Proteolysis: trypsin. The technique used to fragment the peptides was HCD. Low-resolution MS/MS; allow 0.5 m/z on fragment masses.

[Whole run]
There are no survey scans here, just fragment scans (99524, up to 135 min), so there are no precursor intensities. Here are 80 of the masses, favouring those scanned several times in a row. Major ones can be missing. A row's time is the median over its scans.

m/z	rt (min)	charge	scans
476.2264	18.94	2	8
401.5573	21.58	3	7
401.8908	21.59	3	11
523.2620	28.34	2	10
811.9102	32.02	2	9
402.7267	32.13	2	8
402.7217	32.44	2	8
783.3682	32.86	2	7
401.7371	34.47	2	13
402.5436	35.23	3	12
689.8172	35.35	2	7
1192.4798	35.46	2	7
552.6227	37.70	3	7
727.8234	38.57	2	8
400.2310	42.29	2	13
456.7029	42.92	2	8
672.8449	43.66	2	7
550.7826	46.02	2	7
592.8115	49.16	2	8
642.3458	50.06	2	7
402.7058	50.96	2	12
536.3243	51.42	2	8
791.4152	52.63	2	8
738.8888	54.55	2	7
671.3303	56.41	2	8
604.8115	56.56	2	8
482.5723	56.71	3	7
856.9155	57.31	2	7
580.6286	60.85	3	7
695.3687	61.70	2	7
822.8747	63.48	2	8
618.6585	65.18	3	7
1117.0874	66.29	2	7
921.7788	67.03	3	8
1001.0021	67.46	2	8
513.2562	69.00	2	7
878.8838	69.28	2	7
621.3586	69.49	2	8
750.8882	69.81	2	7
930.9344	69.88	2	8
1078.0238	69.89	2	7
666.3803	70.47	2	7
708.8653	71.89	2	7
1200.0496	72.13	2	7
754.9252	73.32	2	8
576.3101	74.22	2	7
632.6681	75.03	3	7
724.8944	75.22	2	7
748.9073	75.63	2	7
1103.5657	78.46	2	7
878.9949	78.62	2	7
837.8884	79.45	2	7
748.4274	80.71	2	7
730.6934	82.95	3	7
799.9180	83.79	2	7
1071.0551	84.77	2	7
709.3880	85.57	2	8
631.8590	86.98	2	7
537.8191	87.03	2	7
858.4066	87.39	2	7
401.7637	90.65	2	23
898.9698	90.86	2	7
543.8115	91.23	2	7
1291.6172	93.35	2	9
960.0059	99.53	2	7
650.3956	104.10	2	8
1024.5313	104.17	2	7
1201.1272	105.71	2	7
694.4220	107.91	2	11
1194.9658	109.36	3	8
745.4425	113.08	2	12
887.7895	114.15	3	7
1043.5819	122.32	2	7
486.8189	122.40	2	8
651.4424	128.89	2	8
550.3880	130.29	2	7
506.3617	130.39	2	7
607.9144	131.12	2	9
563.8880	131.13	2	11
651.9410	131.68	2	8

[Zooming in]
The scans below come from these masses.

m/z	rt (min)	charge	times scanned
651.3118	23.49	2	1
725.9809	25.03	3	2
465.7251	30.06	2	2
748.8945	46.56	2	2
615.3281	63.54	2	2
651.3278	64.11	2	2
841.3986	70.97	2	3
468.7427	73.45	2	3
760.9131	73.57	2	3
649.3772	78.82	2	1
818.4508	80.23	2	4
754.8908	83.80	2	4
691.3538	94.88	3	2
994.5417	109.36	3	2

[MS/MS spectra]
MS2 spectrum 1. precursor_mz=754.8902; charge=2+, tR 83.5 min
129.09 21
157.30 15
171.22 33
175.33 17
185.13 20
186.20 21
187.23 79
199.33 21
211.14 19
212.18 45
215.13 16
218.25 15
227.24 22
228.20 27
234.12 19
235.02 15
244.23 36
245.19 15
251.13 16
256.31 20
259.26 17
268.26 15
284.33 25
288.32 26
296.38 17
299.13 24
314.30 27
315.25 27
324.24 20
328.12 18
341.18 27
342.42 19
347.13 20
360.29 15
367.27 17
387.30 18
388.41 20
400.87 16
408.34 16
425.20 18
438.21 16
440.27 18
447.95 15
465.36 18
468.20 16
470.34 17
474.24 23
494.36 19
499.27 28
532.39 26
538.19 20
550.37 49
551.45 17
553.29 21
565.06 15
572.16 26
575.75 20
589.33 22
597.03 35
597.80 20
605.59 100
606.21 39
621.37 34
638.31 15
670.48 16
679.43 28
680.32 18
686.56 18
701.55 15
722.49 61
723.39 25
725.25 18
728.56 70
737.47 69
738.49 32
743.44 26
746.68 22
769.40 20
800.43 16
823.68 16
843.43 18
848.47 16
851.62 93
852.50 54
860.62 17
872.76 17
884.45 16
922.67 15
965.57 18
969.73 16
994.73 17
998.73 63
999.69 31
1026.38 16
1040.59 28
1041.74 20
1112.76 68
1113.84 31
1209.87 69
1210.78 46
Annotation:
y1: 175.33
y2: 288.32
y3: 387.30
y4: 550.37
y5: 621.37
y6: 722.49
y7: 851.62
y8: 998.73
y9: 1112.76
y10: 1209.87
y10^2: 605.59
b2: 171.22
y1-H2O: 157.30
y4-H2O: 532.39
b5-NH3: 494.36
b7-H2O: 769.40
y4 13C: 551.45
y6 13C: 723.39
y7 13C: 852.50
y8 13C: 999.69
y9 13C: 1113.84
y10 13C: 1210.78
Possible peptides:
1. LGEPNFETAYVLR, 99%

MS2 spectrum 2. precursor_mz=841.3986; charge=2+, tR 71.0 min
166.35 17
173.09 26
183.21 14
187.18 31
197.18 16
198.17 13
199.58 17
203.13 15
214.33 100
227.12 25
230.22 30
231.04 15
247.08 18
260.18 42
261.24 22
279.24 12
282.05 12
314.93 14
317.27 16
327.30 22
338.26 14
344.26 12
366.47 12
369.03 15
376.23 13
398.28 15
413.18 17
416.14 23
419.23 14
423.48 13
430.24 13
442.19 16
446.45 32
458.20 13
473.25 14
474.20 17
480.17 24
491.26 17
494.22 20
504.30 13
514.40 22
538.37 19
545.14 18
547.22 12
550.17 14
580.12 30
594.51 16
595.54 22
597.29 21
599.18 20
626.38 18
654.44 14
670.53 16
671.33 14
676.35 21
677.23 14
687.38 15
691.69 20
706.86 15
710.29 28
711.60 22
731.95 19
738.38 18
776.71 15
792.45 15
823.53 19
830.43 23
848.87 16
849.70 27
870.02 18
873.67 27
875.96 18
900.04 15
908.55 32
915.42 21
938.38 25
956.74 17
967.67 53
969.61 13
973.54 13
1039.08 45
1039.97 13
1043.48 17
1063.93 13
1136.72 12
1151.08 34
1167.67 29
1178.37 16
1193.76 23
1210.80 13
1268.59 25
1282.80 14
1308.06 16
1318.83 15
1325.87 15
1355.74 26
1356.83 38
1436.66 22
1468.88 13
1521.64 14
Annotation:
y2: 260.18
y4: 446.45
y6: 738.38
y8: 967.67
y10: 1167.67
y11: 1268.59
y12: 1355.74
y13: 1468.88
b2: 214.33
b3: 327.30
b8: 830.43
b2-NH3: 197.18
b6-H2O: 626.38
Possible peptides:
1. VNLSTEADNYEADLK, 99%

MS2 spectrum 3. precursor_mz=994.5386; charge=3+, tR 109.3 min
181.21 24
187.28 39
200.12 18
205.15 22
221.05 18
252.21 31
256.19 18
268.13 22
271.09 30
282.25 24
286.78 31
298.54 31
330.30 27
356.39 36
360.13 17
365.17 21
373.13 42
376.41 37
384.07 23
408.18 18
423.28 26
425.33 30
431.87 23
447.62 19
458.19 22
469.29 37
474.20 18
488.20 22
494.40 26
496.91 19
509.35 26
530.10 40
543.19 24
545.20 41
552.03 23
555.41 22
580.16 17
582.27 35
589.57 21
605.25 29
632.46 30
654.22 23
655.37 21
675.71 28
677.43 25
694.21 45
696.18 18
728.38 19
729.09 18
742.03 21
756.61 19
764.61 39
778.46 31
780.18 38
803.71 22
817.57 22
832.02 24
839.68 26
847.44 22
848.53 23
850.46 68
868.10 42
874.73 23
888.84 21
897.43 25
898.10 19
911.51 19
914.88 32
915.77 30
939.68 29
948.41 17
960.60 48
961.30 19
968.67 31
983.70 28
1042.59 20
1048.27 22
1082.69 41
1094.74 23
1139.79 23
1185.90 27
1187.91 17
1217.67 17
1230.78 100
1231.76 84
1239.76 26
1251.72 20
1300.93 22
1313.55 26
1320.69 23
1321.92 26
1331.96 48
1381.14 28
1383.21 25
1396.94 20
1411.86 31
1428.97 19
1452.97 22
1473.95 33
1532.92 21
Annotation: nothing assigned
Possible peptides: unknown

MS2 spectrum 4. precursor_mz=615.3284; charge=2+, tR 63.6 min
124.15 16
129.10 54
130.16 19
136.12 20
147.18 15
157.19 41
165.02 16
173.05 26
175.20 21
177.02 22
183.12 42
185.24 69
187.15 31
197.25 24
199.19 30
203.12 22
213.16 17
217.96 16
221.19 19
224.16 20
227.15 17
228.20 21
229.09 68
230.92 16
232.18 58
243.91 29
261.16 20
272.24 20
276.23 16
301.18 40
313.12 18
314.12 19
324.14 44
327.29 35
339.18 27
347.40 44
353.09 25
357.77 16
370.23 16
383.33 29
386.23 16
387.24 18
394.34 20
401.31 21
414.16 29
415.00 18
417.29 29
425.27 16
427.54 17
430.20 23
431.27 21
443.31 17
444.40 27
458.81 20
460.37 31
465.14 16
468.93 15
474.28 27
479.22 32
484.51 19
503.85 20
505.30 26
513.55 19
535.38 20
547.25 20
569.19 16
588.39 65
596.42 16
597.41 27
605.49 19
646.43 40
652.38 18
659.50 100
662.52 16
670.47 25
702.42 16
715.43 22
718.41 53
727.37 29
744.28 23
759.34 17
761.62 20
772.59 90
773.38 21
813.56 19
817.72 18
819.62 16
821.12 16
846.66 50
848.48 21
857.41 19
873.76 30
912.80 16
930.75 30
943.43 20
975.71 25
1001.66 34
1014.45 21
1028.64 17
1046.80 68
Annotation:
y1: 175.20
y2: 232.18
y3: 347.40
y4: 460.37
y5: 588.39
y6: 659.50
y7: 772.59
y8: 873.76
y9: 930.75
y10: 1001.66
b2: 229.09
y1-H2O: 157.19
y4-NH3: 443.31
b4-H2O: 339.18
a3: 272.24
Possible peptides:
1. LDAGTLAQLN[+0.9840]GR, 99%

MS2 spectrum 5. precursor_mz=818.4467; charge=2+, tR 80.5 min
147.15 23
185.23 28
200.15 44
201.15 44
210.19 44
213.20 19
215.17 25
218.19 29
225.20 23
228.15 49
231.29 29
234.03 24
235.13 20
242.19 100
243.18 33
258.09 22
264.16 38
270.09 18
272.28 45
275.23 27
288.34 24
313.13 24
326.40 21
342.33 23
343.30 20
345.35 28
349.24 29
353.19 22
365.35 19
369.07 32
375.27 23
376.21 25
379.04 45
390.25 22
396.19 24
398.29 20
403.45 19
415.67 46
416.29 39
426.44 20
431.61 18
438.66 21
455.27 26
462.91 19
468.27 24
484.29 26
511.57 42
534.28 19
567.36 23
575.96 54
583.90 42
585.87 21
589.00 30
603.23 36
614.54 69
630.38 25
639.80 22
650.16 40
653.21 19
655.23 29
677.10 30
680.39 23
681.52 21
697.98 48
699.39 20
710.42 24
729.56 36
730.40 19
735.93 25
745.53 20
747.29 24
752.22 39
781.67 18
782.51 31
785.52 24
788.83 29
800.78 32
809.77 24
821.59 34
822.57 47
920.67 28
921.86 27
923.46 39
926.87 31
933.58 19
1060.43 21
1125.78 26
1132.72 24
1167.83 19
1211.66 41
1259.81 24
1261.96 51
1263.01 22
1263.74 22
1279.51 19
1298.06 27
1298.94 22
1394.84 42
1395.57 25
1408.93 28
Annotation:
y1: 147.15
y2: 218.19
y8: 821.59
y9: 920.67
y12^2: 603.23
y13: 1261.96
y14: 1408.93
b2: 228.15
b3: 375.27
b2-H2O: 210.19
b7-NH3: 699.39
a2 or y2-H2O: 200.15
precursor-H2O^2: 809.77
y13 13C: 1263.01
Possible peptides:
1. QVFGGQVVGQALYAAK, 55%

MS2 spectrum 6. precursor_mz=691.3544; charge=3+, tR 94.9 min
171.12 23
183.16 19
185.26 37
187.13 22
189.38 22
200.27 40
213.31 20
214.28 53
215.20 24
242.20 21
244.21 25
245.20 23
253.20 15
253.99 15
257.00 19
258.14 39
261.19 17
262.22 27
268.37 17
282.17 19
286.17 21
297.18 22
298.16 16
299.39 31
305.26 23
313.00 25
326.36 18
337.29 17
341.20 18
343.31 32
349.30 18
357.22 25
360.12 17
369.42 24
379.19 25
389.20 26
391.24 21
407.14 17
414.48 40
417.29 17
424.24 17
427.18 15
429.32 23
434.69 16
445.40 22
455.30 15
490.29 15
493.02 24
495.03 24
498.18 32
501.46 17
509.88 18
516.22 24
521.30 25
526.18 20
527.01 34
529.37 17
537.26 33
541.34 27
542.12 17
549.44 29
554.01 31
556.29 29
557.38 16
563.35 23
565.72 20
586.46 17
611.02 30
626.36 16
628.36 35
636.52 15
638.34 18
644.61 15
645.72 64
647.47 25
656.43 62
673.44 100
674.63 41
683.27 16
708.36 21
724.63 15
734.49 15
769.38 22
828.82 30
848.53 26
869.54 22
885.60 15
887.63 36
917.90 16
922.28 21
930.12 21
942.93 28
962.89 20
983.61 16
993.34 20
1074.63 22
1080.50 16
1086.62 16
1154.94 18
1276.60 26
Annotation:
y3: 343.31
y4: 414.48
y6: 628.36
y8: 828.82
y15^3: 554.01
y17^2: 930.12
b2: 214.28
b5: 529.37
b9: 983.61
y3-NH3: 326.36
a3: 299.39
Possible peptides:
1. VNLSDMHSVFNEALTAPVK, 95%

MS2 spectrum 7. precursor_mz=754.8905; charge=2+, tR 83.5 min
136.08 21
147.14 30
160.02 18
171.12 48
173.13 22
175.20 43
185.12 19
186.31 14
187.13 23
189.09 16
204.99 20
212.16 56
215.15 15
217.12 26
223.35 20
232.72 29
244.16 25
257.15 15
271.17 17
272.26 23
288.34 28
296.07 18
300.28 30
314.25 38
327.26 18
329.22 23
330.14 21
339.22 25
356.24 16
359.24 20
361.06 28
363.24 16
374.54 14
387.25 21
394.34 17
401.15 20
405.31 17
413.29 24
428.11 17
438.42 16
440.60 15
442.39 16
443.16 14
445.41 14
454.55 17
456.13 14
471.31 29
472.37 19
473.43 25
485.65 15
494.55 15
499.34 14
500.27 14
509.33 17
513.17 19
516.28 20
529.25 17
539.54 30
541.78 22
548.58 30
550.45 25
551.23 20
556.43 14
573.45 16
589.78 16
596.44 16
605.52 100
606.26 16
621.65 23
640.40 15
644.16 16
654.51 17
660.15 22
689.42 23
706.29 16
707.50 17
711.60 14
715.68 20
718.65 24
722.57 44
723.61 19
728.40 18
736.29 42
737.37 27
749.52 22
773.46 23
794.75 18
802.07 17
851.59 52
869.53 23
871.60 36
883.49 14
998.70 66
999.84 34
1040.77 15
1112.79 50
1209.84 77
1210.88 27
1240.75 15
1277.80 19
Same precursor as scan 1 and at about the same time. Recurring here: that scan's y4, y5, y6, y7, y8, y9, y10 and y10^2.
Annotation:
y1: 175.20
y2: 288.34
y3: 387.25
y4: 550.45
y5: 621.65
y6: 722.57
y7: 851.59
y8: 998.70
y9: 1112.79
y10: 1209.84
y10^2: 605.52
b2: 171.12
b3: 300.28
b6-H2O: 640.40
a3: 272.26
imm(Y): 136.08
y6 13C: 723.61
y8 13C: 999.84
y10 13C: 1210.88
Possible peptides:
1. LGEPNFETAYVLR, 99%

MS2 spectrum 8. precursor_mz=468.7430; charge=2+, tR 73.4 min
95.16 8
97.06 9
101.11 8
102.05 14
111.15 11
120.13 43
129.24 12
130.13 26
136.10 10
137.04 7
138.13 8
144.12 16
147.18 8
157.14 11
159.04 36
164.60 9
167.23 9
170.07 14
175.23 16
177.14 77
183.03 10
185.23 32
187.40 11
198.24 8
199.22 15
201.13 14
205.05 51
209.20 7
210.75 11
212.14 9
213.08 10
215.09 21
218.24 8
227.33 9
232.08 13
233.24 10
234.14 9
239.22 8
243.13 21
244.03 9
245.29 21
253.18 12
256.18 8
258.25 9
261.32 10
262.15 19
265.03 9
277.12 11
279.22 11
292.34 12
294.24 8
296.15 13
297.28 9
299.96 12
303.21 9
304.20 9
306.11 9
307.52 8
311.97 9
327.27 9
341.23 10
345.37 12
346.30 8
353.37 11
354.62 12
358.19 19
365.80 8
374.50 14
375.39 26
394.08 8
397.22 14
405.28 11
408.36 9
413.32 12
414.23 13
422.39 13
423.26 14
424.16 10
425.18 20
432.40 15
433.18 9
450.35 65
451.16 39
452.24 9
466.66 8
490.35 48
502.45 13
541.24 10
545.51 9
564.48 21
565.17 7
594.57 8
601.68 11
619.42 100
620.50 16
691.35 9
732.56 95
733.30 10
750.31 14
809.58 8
Annotation:
y1: 175.23
y2: 262.15
y3: 375.39
y4: 490.35
y5: 619.42
y6: 732.56
b2: 205.05
a2: 177.14
imm(F): 120.13
y5 13C: 620.50
Possible peptides:
1. GFLEDLSR, 99%

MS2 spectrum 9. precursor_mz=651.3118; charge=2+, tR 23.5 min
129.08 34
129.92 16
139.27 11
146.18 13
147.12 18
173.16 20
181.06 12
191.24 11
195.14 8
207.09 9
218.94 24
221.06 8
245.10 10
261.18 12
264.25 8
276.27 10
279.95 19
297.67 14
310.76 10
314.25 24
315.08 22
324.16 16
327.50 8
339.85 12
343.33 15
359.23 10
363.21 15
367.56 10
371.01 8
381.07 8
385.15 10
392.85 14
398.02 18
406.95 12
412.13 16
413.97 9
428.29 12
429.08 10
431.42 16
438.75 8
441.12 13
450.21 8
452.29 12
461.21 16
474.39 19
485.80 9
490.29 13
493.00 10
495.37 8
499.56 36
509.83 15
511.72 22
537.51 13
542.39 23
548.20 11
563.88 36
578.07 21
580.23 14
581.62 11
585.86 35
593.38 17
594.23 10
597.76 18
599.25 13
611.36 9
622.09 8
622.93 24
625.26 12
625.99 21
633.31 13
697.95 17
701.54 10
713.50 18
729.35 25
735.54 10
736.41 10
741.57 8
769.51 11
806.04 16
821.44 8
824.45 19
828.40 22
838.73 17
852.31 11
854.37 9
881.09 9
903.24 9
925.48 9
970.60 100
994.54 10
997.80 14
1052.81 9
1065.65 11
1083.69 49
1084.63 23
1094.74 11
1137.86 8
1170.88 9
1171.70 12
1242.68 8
Annotation:
y1: 147.12
y2: 276.27
y6: 713.50
y7: 828.40
y8^2: 450.21
y9: 970.60
y10: 1083.69
y10^2: 542.39
y11^2: 585.86
b5: 474.39
b9: 925.48
y1-H2O: 129.08
y10-H2O: 1065.65
b3-H2O: 314.25
a2: 191.24
y10 13C: 1084.63
Possible peptides:
1. MSLAADHQATEK, 99%

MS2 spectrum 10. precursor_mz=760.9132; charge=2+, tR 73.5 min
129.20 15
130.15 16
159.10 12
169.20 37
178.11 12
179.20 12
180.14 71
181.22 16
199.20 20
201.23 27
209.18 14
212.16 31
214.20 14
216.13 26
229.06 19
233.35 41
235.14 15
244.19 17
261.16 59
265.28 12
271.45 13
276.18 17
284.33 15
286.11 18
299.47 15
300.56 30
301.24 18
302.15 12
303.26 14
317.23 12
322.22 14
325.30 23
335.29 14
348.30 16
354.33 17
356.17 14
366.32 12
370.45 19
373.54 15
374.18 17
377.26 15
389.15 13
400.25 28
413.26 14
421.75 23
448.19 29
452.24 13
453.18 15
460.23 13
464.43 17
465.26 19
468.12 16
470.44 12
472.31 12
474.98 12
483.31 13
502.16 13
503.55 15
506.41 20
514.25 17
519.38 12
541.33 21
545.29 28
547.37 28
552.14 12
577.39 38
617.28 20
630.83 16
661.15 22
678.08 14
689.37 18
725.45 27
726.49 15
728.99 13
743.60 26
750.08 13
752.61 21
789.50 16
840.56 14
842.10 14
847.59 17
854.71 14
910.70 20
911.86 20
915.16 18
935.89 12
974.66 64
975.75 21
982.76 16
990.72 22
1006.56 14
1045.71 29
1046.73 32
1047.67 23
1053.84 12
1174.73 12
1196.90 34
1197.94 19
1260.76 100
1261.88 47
Annotation:
y3: 317.23
y4: 464.43
y5: 577.39
y7: 789.50
y10: 974.66
y11: 1045.71
y14: 1260.76
b2: 261.16
b3: 348.30
b6: 547.37
y1-H2O: 129.20
y1-NH3: 130.15
a2: 233.35
a4: 377.26
a6: 519.38
y10 13C: 975.75
y14 13C: 1261.88
Possible peptides:
1. LM[+15.9949]SGAAGGALVLM[+15.9949]GLK, 99%

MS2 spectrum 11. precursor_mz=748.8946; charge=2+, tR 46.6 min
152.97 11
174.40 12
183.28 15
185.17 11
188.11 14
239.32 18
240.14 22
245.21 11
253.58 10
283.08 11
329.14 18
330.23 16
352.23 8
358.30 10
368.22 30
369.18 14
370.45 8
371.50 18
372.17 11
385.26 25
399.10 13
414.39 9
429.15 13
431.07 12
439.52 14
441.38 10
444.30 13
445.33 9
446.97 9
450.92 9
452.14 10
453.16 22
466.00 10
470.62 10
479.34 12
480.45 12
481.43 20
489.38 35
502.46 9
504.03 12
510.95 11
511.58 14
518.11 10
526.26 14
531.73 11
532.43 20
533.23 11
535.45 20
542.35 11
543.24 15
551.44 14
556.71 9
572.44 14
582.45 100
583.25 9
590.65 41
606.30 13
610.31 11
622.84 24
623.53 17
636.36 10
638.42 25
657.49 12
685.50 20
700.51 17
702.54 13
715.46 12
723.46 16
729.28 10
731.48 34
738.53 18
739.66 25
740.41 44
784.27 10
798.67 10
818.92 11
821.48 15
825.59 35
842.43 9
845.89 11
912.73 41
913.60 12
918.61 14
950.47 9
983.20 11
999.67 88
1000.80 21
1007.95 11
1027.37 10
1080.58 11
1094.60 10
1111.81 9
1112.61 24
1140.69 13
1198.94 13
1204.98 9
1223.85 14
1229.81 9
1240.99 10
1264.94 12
Annotation:
y3: 329.14
y6: 582.45
y8: 738.53
y9: 825.59
y10: 912.73
y11: 999.67
y12: 1112.61
b3: 385.26
b2-NH3: 240.14
b3-NH3: 368.22
b4-NH3: 481.43
a7: 731.48
y10 13C: 913.60
y11 13C: 1000.80
Possible peptides:
1. QQQLSSSGVPGVGPR, 99%

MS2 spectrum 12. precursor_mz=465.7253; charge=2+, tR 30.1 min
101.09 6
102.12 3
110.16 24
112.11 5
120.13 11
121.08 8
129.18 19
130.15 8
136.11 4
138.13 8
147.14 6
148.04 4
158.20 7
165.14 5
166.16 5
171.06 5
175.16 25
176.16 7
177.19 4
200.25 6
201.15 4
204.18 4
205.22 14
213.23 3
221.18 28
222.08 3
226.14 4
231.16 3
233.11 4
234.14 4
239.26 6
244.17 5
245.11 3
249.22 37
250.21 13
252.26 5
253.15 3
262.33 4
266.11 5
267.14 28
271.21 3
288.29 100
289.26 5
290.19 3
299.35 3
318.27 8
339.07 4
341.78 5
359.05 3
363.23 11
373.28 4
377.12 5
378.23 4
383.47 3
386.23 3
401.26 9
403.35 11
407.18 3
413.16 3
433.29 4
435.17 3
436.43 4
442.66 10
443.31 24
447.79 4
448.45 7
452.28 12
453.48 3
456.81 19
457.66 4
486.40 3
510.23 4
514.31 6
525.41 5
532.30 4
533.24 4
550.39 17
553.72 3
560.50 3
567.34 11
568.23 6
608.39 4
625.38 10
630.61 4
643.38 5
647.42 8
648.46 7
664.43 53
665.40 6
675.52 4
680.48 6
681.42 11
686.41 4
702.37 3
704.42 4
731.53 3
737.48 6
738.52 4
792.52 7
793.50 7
Annotation:
y1: 175.16
y2: 288.29
y3: 403.35
y4: 550.39
y5: 664.43
y6^2: 401.26
b2: 267.14
b5: 643.38
y1-NH3: 158.20
y2-NH3: 271.21
y3-NH3: 386.23
y5-NH3: 647.42
b2-H2O: 249.22
b3-H2O: 363.23
b5-H2O: 625.38
a2: 239.26
precursor-H2O^2: 456.81
imm(H): 110.16
imm(F): 120.13
y5 13C: 665.40
Possible peptides:
1. EHNFDLR, 99%

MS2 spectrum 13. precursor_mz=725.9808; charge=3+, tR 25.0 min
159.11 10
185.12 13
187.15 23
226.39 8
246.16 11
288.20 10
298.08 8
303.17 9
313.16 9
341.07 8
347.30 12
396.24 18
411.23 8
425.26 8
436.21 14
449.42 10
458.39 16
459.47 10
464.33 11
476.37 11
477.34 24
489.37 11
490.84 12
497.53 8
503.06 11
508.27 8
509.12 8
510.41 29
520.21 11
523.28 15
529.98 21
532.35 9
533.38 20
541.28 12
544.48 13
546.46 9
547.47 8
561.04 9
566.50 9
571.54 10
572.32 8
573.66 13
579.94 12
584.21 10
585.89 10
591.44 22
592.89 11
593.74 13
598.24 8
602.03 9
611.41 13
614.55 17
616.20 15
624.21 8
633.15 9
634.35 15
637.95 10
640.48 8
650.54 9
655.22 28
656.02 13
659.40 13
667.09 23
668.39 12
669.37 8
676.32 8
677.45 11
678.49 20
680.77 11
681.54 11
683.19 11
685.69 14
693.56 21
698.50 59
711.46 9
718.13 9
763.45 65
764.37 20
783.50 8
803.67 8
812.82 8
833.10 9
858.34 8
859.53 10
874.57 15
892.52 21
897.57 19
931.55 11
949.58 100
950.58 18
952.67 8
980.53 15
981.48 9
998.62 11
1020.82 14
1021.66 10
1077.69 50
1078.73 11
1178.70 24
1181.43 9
Annotation:
y3: 347.30
y4: 476.37
y5: 591.44
y7: 763.45
y8: 892.52
y9: 949.58
y11: 1077.69
y12: 1178.70
b5: 510.41
b6: 611.41
b7: 668.39
b9: 897.57
b9^2: 449.42
b10: 998.62
b13^2: 614.55
y4-H2O: 458.39
y8-H2O: 874.57
y9-H2O: 931.55
b10-H2O: 980.53
b15-H2O^2: 698.50
y7 13C: 764.37
y9 13C: 950.58
b10-H2O 13C: 981.48
y11 13C: 1078.73
Possible peptides:
1. GSVEHTGDNTTGAGEGDDETVK, 99%

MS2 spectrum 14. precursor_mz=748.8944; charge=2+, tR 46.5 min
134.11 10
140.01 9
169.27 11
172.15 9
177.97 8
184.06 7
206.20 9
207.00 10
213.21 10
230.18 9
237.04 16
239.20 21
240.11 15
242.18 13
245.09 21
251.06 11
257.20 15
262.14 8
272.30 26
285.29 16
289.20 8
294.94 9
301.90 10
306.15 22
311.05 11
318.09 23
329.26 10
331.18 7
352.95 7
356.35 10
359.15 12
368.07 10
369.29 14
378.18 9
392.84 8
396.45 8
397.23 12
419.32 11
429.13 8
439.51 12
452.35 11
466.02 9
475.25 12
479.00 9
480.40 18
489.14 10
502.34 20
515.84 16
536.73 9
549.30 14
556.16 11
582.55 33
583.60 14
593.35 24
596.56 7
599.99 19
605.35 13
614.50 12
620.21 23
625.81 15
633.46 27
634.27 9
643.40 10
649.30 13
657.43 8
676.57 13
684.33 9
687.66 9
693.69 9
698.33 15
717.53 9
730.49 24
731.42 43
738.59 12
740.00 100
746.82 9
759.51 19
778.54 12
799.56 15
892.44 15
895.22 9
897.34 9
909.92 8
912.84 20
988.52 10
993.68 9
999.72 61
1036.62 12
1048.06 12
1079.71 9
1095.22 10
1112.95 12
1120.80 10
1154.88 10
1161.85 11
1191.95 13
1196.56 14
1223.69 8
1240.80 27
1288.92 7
The same precursor as scan 11 and at about the same time. Recurring here: that scan's y3, y6, y8 and y11.
Annotation:
y2: 272.30
y3: 329.26
y6: 582.55
y8: 738.59
y11: 999.72
y13: 1240.80
b2: 257.20
b7: 759.51
y13-NH3: 1223.69
b2-H2O: 239.20
b4-H2O: 480.40
b8-NH3: 799.56
a7: 731.42
precursor-H2O^2: 740.00
y6 13C: 583.60
Possible peptides:
1. QQQLSSSGVPGVGPR, 99%

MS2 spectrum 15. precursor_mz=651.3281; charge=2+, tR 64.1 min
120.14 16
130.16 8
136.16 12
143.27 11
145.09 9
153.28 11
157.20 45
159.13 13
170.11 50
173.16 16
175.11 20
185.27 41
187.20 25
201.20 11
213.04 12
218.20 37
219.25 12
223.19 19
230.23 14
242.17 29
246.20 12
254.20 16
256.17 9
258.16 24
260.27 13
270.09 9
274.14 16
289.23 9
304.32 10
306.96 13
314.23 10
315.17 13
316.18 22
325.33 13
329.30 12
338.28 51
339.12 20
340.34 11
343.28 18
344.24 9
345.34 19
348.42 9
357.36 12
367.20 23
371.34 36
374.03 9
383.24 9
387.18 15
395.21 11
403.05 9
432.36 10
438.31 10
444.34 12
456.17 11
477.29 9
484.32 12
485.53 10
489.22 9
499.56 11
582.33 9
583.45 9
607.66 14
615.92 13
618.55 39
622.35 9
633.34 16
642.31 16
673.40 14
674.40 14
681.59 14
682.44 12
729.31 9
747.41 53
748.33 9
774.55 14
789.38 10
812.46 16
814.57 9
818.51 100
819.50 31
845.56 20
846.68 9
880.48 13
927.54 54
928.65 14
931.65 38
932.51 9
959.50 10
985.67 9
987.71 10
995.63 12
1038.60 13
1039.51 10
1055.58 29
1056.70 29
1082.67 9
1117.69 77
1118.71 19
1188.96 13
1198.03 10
Annotation:
y1: 175.11
y2: 304.32
y3: 432.36
y4: 618.55
y5: 747.41
y6: 818.51
y7: 931.65
y9: 1117.69
b2: 185.27
b3: 242.17
b4: 371.34
b5: 484.32
a4: 343.28
a2 or y1-H2O: 157.20
precursor-H2O^2: 642.31
imm(W): 159.13
y5 13C: 748.33
y6 13C: 819.50
y7 13C: 932.51
y9 13C: 1118.71
Possible peptides:
1. LAGELAEWQER, 99%

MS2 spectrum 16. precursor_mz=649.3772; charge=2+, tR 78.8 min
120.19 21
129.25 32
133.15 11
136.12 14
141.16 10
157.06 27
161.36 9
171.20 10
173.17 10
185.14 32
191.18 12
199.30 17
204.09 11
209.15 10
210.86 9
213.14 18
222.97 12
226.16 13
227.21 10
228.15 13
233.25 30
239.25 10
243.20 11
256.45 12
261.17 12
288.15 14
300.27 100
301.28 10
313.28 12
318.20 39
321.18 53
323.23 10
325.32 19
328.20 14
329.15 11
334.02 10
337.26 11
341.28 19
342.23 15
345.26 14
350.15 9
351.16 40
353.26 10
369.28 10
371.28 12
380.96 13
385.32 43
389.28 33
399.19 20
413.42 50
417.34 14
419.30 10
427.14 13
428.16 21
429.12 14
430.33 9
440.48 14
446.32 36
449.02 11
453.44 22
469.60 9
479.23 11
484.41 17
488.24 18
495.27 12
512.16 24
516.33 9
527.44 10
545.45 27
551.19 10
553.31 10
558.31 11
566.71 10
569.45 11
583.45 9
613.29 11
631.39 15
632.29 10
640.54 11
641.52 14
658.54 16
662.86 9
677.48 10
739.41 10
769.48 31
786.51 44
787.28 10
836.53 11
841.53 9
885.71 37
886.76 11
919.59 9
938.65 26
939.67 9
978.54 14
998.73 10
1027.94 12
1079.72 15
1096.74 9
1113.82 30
Annotation:
y2: 204.09
y3: 318.20
y4: 446.32
y5: 545.45
y6: 658.54
y7: 786.51
y8: 885.71
y9: 998.73
y10: 1113.82
b2: 185.14
b3: 300.27
b4: 413.42
y5-H2O: 527.44
a4: 385.32
a5: 484.41
y8 13C: 886.76
Possible peptides:
1. IADLVQLVQNKG, 99%

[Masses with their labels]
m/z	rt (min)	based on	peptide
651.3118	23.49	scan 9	MSLAADHQATEK
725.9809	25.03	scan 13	GSVEHTGDNTTGAGEGDDETVK
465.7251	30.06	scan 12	EHNFDLR
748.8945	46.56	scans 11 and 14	QQQLSSSGVPGVGPR
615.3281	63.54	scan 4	LDAGTLAQLN[+0.9840]GR
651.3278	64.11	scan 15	LAGELAEWQER
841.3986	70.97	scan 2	VNLSTEADNYEADLK
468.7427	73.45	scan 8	GFLEDLSR
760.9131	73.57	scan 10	LM[+15.9949]SGAAGGALVLM[+15.9949]GLK
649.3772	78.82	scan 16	IADLVQLVQNKG
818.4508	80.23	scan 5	QVFGGQVVGQALYAAK (uncertain)
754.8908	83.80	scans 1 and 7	LGEPNFETAYVLR
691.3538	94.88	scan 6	VNLSDMHSVFNEALTAPVK
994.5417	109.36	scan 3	unknown